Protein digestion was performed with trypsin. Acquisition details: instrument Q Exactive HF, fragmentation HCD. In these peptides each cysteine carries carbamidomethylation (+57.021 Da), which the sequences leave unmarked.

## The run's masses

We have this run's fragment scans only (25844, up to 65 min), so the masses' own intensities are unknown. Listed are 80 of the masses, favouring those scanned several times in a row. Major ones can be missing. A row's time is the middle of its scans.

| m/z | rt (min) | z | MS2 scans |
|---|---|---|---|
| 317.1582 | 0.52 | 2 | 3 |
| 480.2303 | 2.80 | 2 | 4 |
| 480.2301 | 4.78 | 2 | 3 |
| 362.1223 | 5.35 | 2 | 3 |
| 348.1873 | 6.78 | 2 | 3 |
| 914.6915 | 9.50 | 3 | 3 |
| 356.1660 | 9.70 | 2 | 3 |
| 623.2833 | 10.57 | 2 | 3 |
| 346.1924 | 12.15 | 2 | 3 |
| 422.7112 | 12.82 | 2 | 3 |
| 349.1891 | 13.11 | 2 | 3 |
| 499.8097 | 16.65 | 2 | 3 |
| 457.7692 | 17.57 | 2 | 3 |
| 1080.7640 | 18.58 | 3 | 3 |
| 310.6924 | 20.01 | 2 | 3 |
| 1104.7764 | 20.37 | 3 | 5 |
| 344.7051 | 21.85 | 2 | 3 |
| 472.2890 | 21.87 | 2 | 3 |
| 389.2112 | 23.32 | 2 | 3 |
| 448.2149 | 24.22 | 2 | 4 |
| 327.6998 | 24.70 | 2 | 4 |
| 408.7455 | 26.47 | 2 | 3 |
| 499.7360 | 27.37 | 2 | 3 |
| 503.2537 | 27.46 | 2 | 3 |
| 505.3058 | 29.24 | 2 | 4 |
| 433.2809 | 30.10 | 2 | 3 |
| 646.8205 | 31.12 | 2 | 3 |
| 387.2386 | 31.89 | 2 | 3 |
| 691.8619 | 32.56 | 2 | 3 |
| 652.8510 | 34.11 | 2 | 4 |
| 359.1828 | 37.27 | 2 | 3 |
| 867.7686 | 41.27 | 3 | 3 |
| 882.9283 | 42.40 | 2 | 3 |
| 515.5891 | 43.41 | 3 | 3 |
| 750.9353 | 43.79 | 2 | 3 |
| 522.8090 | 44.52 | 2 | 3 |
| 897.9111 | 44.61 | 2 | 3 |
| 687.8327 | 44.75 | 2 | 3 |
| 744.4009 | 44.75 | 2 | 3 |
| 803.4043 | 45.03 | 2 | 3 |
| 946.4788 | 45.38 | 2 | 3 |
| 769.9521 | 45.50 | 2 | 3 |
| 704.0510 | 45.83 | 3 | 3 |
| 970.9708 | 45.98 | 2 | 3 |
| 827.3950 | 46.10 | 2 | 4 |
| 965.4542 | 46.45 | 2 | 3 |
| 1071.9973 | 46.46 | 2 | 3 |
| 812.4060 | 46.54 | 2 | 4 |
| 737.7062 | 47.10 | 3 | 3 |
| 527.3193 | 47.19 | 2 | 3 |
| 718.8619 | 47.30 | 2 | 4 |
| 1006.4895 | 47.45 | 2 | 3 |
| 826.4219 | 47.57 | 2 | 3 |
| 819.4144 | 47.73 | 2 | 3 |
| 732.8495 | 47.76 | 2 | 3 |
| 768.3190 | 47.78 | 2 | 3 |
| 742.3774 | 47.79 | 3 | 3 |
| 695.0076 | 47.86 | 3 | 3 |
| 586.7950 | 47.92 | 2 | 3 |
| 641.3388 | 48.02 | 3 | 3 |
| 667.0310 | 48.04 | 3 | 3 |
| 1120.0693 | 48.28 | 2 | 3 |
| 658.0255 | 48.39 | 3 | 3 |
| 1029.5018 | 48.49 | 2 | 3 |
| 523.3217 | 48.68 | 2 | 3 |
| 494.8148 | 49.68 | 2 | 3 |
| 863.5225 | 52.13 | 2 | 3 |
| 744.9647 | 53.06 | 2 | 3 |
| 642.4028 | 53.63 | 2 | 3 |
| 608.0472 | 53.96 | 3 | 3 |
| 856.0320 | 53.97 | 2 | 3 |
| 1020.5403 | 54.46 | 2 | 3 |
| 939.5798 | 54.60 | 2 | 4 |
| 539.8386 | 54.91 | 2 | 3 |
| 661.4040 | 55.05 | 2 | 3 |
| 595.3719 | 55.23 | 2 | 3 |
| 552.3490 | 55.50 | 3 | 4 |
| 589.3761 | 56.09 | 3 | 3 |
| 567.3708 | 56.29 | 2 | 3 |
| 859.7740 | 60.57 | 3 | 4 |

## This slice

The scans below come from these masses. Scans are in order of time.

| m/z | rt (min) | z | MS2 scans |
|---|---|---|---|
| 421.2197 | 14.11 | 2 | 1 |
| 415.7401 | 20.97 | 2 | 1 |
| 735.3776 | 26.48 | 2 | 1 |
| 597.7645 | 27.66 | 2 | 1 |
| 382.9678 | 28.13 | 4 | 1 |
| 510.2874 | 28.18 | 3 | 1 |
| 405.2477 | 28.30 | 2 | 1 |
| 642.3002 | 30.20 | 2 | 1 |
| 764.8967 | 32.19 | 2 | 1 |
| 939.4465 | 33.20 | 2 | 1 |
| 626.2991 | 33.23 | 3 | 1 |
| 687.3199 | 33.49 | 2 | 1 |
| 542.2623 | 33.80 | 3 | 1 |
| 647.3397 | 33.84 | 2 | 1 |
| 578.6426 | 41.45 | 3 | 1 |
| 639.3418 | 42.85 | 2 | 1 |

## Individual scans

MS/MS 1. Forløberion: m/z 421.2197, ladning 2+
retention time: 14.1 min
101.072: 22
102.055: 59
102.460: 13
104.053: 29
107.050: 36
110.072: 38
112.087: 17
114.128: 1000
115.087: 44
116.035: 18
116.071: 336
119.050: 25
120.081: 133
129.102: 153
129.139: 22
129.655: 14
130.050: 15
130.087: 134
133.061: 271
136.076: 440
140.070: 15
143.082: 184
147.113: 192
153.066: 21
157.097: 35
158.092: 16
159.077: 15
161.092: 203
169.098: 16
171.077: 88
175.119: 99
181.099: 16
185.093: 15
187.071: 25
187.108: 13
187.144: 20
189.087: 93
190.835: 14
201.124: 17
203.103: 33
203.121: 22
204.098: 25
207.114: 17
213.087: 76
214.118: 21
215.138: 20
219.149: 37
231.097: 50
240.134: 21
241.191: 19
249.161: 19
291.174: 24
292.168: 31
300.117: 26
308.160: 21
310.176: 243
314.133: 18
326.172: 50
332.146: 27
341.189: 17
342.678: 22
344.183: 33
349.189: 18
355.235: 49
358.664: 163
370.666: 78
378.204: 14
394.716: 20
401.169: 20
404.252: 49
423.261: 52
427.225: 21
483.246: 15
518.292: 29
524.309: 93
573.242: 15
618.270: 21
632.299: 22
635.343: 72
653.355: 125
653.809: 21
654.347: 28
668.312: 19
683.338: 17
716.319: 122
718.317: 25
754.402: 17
Interpreted peaks: immonium E (102.055); y(1)-H2O (129.102); y(1)-NH3 (130.087); immonium Y (136.076); y(1) (147.113); a(2) (161.092); b(2)-H2O (171.077); b(2) (189.087); y(2)-H2O (292.168); b(3)-H2O (300.117); y(2) (310.176); TET-H2O internal (314.133); ETI-H2O internal (326.172); TET internal (332.146); ETI internal (344.183); TIY internal (378.204); b(4)-H2O (401.169); y(3) (423.261); y(4) (524.309); y(5)-H2O (635.343); y(5) (653.355); y(6) (754.402)
Best candidate: STETIYK, 0.99

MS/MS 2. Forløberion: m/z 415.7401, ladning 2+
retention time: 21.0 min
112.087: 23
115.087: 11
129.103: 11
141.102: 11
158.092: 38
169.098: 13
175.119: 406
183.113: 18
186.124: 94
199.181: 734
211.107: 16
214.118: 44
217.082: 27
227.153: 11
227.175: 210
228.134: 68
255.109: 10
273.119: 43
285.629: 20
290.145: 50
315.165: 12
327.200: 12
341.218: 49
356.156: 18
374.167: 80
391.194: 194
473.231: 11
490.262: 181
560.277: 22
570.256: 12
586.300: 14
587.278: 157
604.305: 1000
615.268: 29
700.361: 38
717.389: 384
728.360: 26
Interpreted peaks: immonium R-NH3 (112.087); y(1)-NH3 (158.092); y(1) (175.119); NV-CO internal (186.124); a(2) (199.181); NV internal (214.118); TD internal (217.082); b(2) (227.175); LN internal (228.134); y(2)-NH3 (273.119); y(2) (290.145); NVT internal (315.165); LNV internal (327.200); b(3) (341.218); y(3)-NH3 (374.167); y(3) (391.194); y(4)-NH3 (473.231); y(4) (490.262); y(5)-H2O (586.300); y(5)-NH3 (587.278); y(5) (604.305); y(6)-NH3 (700.361); y(6) (717.389)
Best candidate: ILNVTDR, 0.99

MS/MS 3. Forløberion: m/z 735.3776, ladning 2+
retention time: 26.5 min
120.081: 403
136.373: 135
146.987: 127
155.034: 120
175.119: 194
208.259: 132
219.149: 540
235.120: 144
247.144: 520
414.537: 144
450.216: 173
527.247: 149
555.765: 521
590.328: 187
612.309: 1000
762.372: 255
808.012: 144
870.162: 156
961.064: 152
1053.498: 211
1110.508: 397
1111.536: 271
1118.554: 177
Interpreted peaks: immonium F (120.081); y(1) (175.119); a(2) (219.149); PH internal (235.120); b(2) (247.144); y(9)(2+) (450.216); y(11)(2+) (527.247); y(12)(2+) (555.765); y(6) (590.328); y(13)(2+) (612.309); y(8) (762.372); y(11) (1053.498); y(12) (1110.508)
Best candidate: FVIGGPHGDTGVTGR, 0.99

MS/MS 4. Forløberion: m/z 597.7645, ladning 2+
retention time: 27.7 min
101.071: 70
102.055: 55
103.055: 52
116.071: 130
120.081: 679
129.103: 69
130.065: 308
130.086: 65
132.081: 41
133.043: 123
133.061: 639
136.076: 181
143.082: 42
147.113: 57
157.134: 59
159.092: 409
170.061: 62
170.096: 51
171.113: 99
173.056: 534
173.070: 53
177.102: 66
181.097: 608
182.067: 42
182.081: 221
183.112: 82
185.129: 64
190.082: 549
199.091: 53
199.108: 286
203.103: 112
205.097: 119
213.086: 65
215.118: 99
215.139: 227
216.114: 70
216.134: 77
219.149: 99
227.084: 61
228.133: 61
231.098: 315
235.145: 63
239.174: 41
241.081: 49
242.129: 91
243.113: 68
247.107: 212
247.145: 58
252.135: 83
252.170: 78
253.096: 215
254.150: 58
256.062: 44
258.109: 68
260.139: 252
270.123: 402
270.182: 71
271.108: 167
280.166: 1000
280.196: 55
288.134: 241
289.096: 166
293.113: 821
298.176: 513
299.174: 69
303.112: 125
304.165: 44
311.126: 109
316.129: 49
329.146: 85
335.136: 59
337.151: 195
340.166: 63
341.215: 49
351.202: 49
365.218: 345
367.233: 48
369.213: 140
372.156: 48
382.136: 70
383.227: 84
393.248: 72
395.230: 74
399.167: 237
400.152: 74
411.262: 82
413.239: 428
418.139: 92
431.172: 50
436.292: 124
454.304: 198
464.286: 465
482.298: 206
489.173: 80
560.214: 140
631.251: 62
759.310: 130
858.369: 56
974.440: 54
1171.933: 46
Interpreted peaks: immonium Q (101.071); immonium E (102.055); immonium F (120.081); immonium C(cam) (133.043); y(1) (133.061); b(2) (143.082); y(2)-NH3 (173.056); y(2) (190.082); b(3) (303.112); y(3) (337.151); b(4) (431.172); b(5) (560.214); b(6) (631.251); b(7) (759.310)
Best candidate: AACQEAQVFGN, 0.99

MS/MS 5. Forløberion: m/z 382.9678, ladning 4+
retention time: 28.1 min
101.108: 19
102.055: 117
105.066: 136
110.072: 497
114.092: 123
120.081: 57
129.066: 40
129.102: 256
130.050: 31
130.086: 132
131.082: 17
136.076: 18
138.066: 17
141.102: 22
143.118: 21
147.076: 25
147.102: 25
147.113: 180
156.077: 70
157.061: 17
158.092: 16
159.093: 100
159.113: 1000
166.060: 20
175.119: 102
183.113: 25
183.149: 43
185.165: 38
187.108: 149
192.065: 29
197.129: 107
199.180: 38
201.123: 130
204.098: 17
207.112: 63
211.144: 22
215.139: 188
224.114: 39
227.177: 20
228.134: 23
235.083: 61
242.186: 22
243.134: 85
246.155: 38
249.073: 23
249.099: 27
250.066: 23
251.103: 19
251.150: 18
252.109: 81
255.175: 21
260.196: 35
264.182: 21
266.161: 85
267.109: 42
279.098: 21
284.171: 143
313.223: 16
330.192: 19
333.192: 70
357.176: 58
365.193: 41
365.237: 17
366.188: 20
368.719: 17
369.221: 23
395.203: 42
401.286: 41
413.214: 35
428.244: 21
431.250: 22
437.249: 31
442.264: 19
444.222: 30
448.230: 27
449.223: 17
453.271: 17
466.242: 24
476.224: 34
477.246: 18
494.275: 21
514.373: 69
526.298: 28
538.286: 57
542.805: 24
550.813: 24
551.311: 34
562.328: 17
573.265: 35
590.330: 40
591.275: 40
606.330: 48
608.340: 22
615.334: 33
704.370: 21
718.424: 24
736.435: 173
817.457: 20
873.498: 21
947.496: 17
Interpreted peaks: immonium K (101.108); immonium E (102.055); immonium H (110.072); y(1)-H2O (129.102); y(1)-NH3 (130.086); y(1) (147.113); a(2) (159.113); PL-CO internal (183.149); b(2) (187.108); LI-CO internal (199.180); y(3)(2+) (207.112); PL internal (211.144); IE-CO internal (215.139); NH-CO internal (224.114); LI internal (227.177); IN internal (228.134); IE internal (243.134); EH-H2O internal (249.099); NH internal (252.109); y(2)-H2O (266.161); EH internal (267.109); y(2) (284.171); EIN internal (357.176); INH internal (365.193); y(6)(2+) (368.719); y(3)-H2O (395.203); y(3) (413.214); y(7)-H2O(2+) (428.244); y(7)(2+) (437.249); PLIE internal (453.271); y(8)(2+) (494.275); y(4) (526.298); y(9)(2+) (550.813); PLIEH internal (590.330); y(10)-H2O(2+) (606.330); y(10)(2+) (615.334); y(6)-H2O (718.424); y(6) (736.435); y(7) (873.498)
Best candidate: SVIEINHPLIEHK, 0.99

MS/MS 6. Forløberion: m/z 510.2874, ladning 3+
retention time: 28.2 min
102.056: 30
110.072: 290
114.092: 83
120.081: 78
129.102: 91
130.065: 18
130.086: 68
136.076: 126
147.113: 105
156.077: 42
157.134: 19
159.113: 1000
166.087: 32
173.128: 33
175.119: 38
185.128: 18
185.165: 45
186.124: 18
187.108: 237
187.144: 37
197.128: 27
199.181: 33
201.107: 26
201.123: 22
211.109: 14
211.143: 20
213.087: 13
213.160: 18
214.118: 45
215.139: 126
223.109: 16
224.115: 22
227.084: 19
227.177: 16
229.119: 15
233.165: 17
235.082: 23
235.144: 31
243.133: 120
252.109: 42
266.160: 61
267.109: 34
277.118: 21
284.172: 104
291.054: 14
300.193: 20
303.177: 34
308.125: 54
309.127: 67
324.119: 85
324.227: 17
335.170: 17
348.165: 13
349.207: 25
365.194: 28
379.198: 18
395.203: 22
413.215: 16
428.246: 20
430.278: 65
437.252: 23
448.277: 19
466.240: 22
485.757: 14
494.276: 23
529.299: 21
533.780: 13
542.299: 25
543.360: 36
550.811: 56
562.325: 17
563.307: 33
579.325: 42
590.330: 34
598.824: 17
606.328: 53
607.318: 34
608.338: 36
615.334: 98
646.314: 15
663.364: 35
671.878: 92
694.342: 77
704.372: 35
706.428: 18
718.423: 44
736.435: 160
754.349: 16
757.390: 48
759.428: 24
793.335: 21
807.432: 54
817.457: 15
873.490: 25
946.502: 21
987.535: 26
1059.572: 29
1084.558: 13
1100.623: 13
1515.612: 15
The same neutral mass as scan 5, at another charge and at about the same time. The peaks in common include that scan's y(2), y(3), y(6), y(7), y(7)(2+), y(8)(2+), y(9)(2+) and y(10)(2+).
Interpreted peaks: immonium E (102.056); immonium H (110.072); y(1)-H2O (129.102); y(1)-NH3 (130.086); y(1) (147.113); a(2) (159.113); VI-CO internal (185.165); b(2) (187.108); LI-CO internal (199.181); PL internal (211.143); VI internal (213.160); IE-CO internal (215.139); NH-CO internal (224.115); LI internal (227.177); IE internal (243.133); NH internal (252.109); y(2)-H2O (266.160); EH internal (267.109); y(2) (284.172); b(3) (300.193); PLI internal (324.227); INH internal (365.194); y(3)-H2O (395.203); y(3) (413.215); y(7)-H2O(2+) (428.246); y(7)(2+) (437.252); y(8)-NH3(2+) (485.757); y(8)(2+) (494.276); y(9)-NH3(2+) (542.299); y(9)(2+) (550.811); PLIEH internal (590.330); y(10)-H2O(2+) (606.328); y(10)(2+) (615.334); y(11)-NH3(2+) (663.364); y(11)(2+) (671.878); y(6)-H2O (718.423); y(6) (736.435); y(7) (873.490); y(8) (987.535); y(9) (1100.623)
Best candidate: SVIEINHPLIEHK, 0.99

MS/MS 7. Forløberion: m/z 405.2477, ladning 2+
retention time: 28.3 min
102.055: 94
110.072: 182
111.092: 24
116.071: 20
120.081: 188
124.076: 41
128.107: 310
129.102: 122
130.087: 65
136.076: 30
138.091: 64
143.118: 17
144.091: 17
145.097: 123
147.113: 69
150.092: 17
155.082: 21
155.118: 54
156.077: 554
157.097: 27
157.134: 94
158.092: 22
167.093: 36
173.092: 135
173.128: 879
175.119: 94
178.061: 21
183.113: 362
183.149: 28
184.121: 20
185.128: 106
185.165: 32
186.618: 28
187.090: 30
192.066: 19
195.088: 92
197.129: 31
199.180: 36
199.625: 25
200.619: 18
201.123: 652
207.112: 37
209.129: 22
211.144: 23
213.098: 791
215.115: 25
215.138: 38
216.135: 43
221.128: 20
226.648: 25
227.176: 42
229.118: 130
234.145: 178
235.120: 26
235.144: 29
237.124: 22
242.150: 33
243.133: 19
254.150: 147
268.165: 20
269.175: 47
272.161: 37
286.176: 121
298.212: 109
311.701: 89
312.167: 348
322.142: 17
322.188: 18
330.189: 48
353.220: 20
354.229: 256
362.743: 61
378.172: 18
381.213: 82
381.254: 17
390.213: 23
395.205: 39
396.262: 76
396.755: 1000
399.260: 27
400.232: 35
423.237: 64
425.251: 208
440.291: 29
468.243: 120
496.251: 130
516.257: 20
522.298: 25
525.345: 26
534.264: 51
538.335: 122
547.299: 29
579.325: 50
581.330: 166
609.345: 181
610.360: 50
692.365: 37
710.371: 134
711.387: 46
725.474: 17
Interpreted peaks: immonium H (110.072); VG-CO internal (129.102); TA-CO internal (145.097); TA-H2O internal (155.082); y(1) (156.077); VG internal (157.097); AL-CO internal (157.134); TA internal (173.092); a(2) (173.128); b(2)-H2O (183.113); AL internal (185.128); y(2)-H2O (195.088); LL-CO internal (199.180); b(2) (201.123); y(2) (213.098); LL internal (227.176); b(3)-H2O (254.150); TAL-H2O internal (268.165); b(3) (272.161); TAL internal (286.176); ALL internal (298.212); y(3) (312.167); TALL internal (399.260); y(4) (425.251); y(5) (538.335)
Best candidate: VTALLVGH, 0.99

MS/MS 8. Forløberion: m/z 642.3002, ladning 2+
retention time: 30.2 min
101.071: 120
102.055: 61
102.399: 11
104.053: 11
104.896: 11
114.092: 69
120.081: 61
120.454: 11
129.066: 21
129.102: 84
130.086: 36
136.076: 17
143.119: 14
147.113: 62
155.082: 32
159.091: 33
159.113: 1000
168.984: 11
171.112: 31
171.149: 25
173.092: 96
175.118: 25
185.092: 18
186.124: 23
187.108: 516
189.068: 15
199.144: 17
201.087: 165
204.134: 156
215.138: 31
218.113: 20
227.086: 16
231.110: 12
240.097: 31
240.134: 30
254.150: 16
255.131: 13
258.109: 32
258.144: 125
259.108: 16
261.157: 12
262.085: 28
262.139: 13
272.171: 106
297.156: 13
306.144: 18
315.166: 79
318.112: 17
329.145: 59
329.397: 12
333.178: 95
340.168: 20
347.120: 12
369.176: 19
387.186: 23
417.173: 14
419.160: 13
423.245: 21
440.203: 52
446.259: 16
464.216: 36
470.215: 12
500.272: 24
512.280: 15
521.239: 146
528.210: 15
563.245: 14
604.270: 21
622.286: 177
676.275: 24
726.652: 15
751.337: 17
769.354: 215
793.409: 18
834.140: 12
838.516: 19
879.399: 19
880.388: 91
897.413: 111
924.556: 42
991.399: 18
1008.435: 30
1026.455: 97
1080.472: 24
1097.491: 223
Interpreted peaks: immonium Q (101.071); immonium E (102.055); immonium M (104.053); immonium F (120.081); y(1)-H2O (129.102); y(1)-NH3 (130.086); VA-CO internal (143.119); y(1) (147.113); a(2) (159.113); VA internal (171.112); AE-CO internal (173.092); y(2)-H2O (186.124); b(2) (187.108); GM internal (189.068); AE internal (201.087); y(2) (204.134); EQ-H2O internal (240.097); b(3)-H2O (240.134); EQ internal (258.109); b(3) (258.144); FTG internal (306.144); y(3)-H2O (315.166); GME internal (318.112); AEQ internal (329.145); y(3) (333.178); b(4)-H2O (369.176); b(4) (387.186); TGME internal (419.160); y(8)-H2O(2+) (440.203); y(4) (464.216); y(5) (521.239); y(6)-H2O (604.270); y(6) (622.286); y(7)-H2O (751.337); y(7) (769.354); y(8)-H2O (879.399); y(8)-NH3 (880.388); y(8) (897.413); y(9)-H2O (1008.435); y(9) (1026.455); b(10) (1080.472); y(10) (1097.491)
Best candidate: SVAEQFTGMEGK, 0.99

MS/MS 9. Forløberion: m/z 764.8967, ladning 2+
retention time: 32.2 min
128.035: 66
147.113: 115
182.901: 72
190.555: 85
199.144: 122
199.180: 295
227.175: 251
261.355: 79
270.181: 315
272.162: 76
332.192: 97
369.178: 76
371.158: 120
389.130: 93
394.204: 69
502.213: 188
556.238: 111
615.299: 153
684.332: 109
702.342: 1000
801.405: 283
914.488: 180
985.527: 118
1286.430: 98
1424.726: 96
Interpreted peaks: y(1) (147.113); a(2) (199.180); b(2) (227.175); SAI internal (272.162); y(3) (332.192); PGTD internal (371.158); DDSA internal (389.130); PGTDGQ internal (556.238); b(6) (615.299); y(7)-H2O (684.332); y(7) (702.342); y(8) (801.405); y(9) (914.488); y(10) (985.527)
Best candidate: ILDDSAIVPGTDGQK, 0.99

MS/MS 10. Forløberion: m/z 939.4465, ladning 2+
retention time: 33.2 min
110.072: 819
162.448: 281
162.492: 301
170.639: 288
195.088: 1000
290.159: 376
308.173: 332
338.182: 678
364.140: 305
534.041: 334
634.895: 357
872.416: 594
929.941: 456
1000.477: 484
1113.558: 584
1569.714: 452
Interpreted peaks: immonium H (110.072); b(2) (195.088); b(3)-H2O (290.159); b(3) (308.173); y(2) (338.182); p-H2O(2+) (929.941); y(14) (1569.714)
Best candidate: HGITMLNTPGTVDSDYR selected as M+1, 0.55

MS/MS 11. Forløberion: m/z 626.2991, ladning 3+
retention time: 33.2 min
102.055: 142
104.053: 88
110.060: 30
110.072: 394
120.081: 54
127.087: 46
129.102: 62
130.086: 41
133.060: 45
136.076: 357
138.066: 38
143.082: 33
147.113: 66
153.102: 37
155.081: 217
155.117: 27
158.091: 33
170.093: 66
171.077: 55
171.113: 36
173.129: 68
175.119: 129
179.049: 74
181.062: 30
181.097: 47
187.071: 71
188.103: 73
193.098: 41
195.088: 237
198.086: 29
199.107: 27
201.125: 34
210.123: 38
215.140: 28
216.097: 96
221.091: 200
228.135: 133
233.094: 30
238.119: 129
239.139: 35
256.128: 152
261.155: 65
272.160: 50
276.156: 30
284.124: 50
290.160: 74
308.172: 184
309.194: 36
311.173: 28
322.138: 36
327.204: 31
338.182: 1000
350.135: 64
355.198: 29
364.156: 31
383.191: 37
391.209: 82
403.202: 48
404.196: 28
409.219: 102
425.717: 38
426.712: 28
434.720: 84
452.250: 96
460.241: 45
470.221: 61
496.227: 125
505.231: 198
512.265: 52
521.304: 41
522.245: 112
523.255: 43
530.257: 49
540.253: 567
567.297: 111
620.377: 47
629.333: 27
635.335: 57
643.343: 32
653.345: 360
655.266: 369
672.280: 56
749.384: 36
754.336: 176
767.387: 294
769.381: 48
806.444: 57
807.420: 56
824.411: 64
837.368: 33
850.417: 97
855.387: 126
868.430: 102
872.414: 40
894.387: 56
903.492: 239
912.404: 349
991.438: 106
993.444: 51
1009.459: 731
Interpreted peaks: immonium M (104.053); immonium H (110.072); PG-CO internal (127.087); immonium Y (136.076); PG internal (155.081); y(1)-NH3 (158.091); GI internal (171.113); TV-CO internal (173.129); y(1) (175.119); TP-H2O internal (181.097); NT-CO internal (188.103); b(2) (195.088); NT-H2O internal (198.086); TP internal (199.107); TV internal (201.125); IT internal (215.140); NT internal (216.097); LN internal (228.135); TM internal (233.094); TPG-H2O internal (238.119); TPG internal (256.128); GIT internal (272.160); b(3)-H2O (290.160); b(3) (308.172); y(2) (338.182); PGTV internal (355.198); b(4)-H2O (391.209); GITM internal (403.202); b(4) (409.219); b(8)-H2O(2+) (425.717); b(8)(2+) (434.720); PGTVD internal (470.221); y(9)-H2O(2+) (496.227); y(9)(2+) (505.231); a(5) (512.265); b(5)-H2O (522.245); b(5) (540.253); b(6)-H2O (635.335); b(6) (653.345); y(5) (655.266); b(7)-H2O (749.384); y(6) (754.336); b(7) (767.387); y(7)-H2O (837.368); b(8)-H2O (850.417); y(7) (855.387); b(8) (868.430); y(8)-H2O (894.387); y(8) (912.404); y(9)-H2O (991.438); y(9) (1009.459)
Best candidate: HGITMLNTPGTVDSDYR, 0.99

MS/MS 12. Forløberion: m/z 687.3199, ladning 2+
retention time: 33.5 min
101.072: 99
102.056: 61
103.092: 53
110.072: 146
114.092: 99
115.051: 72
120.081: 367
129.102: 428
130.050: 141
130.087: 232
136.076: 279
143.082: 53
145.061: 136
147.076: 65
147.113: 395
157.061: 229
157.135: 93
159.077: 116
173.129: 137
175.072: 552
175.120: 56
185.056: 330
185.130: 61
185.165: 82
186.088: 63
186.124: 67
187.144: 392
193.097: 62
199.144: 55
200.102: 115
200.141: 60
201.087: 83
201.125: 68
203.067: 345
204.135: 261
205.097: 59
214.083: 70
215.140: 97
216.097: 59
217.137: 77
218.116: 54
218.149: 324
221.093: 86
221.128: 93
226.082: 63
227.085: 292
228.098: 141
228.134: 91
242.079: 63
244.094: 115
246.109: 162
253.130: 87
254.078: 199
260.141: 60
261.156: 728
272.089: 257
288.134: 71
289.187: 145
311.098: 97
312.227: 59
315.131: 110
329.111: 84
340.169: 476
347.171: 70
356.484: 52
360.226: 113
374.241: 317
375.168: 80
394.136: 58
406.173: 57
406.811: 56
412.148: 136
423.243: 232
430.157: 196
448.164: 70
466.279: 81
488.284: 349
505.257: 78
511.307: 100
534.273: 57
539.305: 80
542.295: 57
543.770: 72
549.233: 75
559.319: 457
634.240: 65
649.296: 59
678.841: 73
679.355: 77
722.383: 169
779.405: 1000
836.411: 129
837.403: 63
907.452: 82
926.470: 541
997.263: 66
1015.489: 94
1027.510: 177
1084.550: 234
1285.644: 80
Interpreted peaks: GG internal (115.051); immonium F (120.081); y(1)-H2O (129.102); y(1)-NH3 (130.087); immonium Y (136.076); SG internal (145.061); y(1) (147.113); GT internal (159.077); a(2) (175.072); b(2)-H2O (185.056); AN internal (186.088); y(2)-H2O (186.124); GY-CO internal (193.097); NL-CO internal (200.141); b(2) (203.067); y(2) (204.135); FG internal (205.097); GY internal (221.093); SGT-H2O internal (228.098); NL internal (228.134); SGT internal (246.109); y(3) (261.156); b(3)-H2O (272.089); b(4)-H2O (329.111); y(4) (374.241); GYAN internal (406.173); b(5)-H2O (430.157); b(5) (448.164); y(5) (488.284); y(10)-H2O(2+) (505.257); y(6)-NH3 (542.295); y(6) (559.319); b(7)-H2O (634.240); y(7) (722.383); y(8) (779.405); y(9) (926.470); y(10) (1027.510); y(11) (1084.550)
Best candidate: DSSGTFGYANLGGK, 0.99

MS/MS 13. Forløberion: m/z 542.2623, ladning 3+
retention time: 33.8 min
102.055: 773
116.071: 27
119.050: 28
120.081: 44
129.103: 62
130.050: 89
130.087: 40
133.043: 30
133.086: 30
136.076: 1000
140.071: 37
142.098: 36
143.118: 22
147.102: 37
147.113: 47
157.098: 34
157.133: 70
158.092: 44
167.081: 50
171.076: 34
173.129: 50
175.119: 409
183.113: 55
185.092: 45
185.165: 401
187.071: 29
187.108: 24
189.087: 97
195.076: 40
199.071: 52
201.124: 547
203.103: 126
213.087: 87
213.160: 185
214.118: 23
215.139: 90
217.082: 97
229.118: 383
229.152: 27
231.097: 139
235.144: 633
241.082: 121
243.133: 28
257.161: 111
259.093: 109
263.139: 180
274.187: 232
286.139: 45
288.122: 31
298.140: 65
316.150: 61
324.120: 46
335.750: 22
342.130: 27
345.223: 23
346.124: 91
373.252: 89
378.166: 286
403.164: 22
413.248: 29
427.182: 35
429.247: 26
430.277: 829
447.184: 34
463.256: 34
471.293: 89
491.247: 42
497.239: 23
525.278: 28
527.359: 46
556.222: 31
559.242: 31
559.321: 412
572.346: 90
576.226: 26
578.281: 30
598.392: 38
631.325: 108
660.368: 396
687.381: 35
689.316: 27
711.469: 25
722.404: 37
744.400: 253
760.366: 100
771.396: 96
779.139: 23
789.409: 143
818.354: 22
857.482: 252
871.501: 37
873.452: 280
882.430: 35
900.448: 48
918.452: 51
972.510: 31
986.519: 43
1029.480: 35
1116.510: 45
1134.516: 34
Interpreted peaks: immonium E (102.055); GV-CO internal (129.103); immonium Y (136.076); GV internal (157.098); y(1)-NH3 (158.092); LS-CO internal (173.129); y(1) (175.119); LS-H2O internal (183.113); EG internal (187.071); SE-CO internal (189.087); SE-H2O internal (199.071); LS internal (201.124); ET-CO internal (203.103); ET-H2O internal (213.087); SE internal (217.082); DL internal (229.118); ET internal (231.097); a(2) (235.144); EE-H2O internal (241.082); y(2)-NH3 (257.161); EE internal (259.093); b(2) (263.139); y(2) (274.187); EGV internal (286.139); DLS-H2O internal (298.140); DLS internal (316.150); SEE internal (346.124); y(3) (373.252); b(3) (378.166); y(4)-NH3 (413.248); y(4) (430.277); a(4) (463.256); b(4) (491.247); y(5) (559.321); b(5) (578.281); y(6) (660.368); b(6)-H2O (689.316); y(7)-H2O (771.396); y(7) (789.409); b(7)-H2O (818.354); y(8)-H2O (900.448); y(8) (918.452); y(9)-H2O (1029.480); y(10)-H2O (1116.510)
Best candidate: YVDLSEEETEGVVR, 0.99

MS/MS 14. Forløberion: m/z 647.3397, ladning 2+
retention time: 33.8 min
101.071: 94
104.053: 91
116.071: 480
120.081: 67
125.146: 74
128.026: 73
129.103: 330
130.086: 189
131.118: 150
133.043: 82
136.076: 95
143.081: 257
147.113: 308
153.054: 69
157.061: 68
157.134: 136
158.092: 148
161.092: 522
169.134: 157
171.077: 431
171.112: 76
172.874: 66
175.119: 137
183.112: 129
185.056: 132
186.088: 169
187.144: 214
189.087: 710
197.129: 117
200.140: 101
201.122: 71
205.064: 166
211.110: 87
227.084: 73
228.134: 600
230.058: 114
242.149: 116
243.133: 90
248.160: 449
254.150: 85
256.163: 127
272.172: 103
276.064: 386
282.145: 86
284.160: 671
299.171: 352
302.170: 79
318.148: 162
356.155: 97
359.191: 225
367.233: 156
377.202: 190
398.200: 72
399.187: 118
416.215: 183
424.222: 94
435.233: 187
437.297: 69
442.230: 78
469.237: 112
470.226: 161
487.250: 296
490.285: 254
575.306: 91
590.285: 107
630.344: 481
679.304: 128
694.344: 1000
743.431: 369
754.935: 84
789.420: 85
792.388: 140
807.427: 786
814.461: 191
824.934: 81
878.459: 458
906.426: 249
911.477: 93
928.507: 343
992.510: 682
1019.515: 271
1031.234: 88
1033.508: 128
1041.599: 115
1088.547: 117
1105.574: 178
Interpreted peaks: immonium M (104.053); y(1)-H2O (129.103); y(1)-NH3 (130.086); y(1) (147.113); NA-CO internal (158.092); a(2) (161.092); b(2)-H2O (171.077); LG internal (171.112); NA internal (186.088); b(2) (189.087); LN-CO internal (200.140); GM[+15.9949] internal (205.064); LN internal (228.134); ALG internal (242.149); IE internal (243.133); y(2) (248.160); b(3)-H2O (284.160); LNA internal (299.171); b(3) (302.170); LGM[+15.9949] internal (318.148); y(3)-H2O (359.191); y(3) (377.202); b(4)-H2O (398.200); b(4)-NH3 (399.187); b(4) (416.215); b(5)-H2O (469.237); b(5)-NH3 (470.226); b(5) (487.250); y(4) (490.285); y(6)-CH4SO (630.344); y(6) (694.344); y(7)-CH4SO (743.431); y(7)-H2O (789.420); y(7) (807.427); y(8)-CH4SO (814.461); y(8) (878.459); y(9)-CH4SO (928.507); y(9) (992.510); y(10)-CH4SO (1041.599)
Best candidate: STLNALGM[+15.9949]IETK, 0.99
Apparently also in the isolation window: CDINLEDYPR, 2+, precursor 647.79. Ions: y(1) (175.119); y(2) (272.172); b(2) (276.064); y(3) (435.233); y(5) (679.304); y(6) (792.388); y(7) (906.426); y(8) (1019.515)

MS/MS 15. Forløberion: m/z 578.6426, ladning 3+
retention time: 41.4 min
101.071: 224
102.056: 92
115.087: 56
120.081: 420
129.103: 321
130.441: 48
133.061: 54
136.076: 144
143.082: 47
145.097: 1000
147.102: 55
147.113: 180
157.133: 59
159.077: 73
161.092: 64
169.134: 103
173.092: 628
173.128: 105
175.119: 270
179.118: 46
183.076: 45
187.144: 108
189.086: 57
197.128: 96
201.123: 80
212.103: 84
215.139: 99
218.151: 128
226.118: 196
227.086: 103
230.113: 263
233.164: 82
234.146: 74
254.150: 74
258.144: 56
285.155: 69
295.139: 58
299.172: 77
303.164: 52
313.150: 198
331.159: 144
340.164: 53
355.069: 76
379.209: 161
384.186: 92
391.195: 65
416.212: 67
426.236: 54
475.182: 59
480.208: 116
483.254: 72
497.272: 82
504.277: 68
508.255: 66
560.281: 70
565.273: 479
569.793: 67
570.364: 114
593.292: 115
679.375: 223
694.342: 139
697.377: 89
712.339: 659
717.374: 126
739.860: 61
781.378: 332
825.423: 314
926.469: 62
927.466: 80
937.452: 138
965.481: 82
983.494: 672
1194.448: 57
Interpreted peaks: immonium Q (101.071); y(1)-H2O (129.103); y(1) (147.113); a(2) (169.134); b(2)-H2O (179.118); b(2) (197.128); y(2)-NH3 (201.123); y(2) (218.151); y(7)(2+) (391.195); y(4)-CH4SO (416.212); y(4) (480.208); b(5) (483.254); y(11)-H2O(2+) (560.281); y(5) (593.292); b(7)-H2O (679.375); y(6) (694.342); b(7) (697.377); y(7)-CH4SO (717.374); y(7) (781.378); y(9) (937.452)
Best candidate: VPQSALTVGVSTIM[+15.9949]DAK selected as M+1, 0.99

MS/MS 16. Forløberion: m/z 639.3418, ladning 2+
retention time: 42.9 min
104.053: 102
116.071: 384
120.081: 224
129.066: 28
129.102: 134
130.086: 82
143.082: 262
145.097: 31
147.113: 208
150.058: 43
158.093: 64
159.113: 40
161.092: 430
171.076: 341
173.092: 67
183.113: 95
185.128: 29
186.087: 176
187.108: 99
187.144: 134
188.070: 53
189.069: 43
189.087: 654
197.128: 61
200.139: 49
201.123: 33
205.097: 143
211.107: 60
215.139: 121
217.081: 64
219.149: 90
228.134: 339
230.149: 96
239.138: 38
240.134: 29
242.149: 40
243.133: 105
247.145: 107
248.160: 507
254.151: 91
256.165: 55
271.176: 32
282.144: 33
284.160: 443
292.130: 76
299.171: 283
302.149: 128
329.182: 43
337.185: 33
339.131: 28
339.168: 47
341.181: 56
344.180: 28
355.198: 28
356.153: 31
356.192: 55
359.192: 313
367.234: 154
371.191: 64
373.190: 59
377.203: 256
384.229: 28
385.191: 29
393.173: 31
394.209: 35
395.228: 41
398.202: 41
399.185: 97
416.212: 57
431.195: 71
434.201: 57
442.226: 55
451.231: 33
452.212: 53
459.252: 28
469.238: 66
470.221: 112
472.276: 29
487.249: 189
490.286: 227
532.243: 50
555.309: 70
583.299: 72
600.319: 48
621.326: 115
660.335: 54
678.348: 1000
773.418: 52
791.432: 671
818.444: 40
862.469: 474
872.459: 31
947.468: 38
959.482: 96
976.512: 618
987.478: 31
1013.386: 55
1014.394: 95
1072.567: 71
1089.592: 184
Relative to scan 14, this peptide measures about 16.00 Da lighter. Shared peaks include scan 14's b(2), b(4), b(5), y(1), y(2), y(3) and y(4). Shifted by that mass: that scan's y(6) to 678.348, y(7) to 791.432, y(8) to 862.469, y(9) to 976.512.
Interpreted peaks: immonium M (104.053); y(1)-H2O (129.102); y(1)-NH3 (130.086); y(1) (147.113); NA-CO internal (158.093); a(2) (161.092); b(2)-H2O (171.076); AL internal (185.128); NA internal (186.087); TL-CO internal (187.144); GM internal (189.069); b(2) (189.087); TL-H2O internal (197.128); LN-CO internal (200.139); TL internal (215.139); LN internal (228.134); y(2)-H2O (230.149); ALG internal (242.149); IE internal (243.133); y(2) (248.160); b(3)-H2O (284.160); LNA internal (299.171); TLN internal (329.182); IET internal (344.180); NALG internal (356.192); y(3)-H2O (359.192); ALGM internal (373.190); y(3) (377.203); b(4)-H2O (398.202); b(4)-NH3 (399.185); b(4) (416.212); GMIE internal (431.195); b(5)-H2O (469.238); b(5)-NH3 (470.221); y(4)-H2O (472.276); b(5) (487.249); y(4) (490.286); y(5) (621.326); y(6)-H2O (660.335); y(6) (678.348); y(7)-H2O (773.418); y(7) (791.432); y(8) (862.469); y(9)-NH3 (959.482); y(9) (976.512); y(10)-NH3 (1072.567); y(10) (1089.592)
Best candidate: STLNALGMIETK, 0.99

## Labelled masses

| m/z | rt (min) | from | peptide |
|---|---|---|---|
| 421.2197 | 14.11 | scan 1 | STETIYK |
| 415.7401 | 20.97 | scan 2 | ILNVTDR |
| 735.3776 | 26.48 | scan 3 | FVIGGPHGDTGVTGR |
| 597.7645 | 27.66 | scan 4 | AACQEAQVFGN |
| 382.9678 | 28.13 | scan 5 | SVIEINHPLIEHK |
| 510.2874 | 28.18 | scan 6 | SVIEINHPLIEHK |
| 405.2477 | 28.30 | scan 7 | VTALLVGH |
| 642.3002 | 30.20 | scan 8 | SVAEQFTGMEGK |
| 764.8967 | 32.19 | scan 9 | ILDDSAIVPGTDGQK |
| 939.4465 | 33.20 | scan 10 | HGITMLNTPGTVDSDYR selected as M+1 (uncertain) |
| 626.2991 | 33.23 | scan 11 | HGITMLNTPGTVDSDYR |
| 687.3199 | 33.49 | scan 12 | DSSGTFGYANLGGK |
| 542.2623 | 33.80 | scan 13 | YVDLSEEETEGVVR |
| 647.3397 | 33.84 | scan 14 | STLNALGM[+15.9949]IETK |
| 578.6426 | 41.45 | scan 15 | VPQSALTVGVSTIM[+15.9949]DAK selected as M+1 |
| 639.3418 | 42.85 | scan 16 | STLNALGMIETK |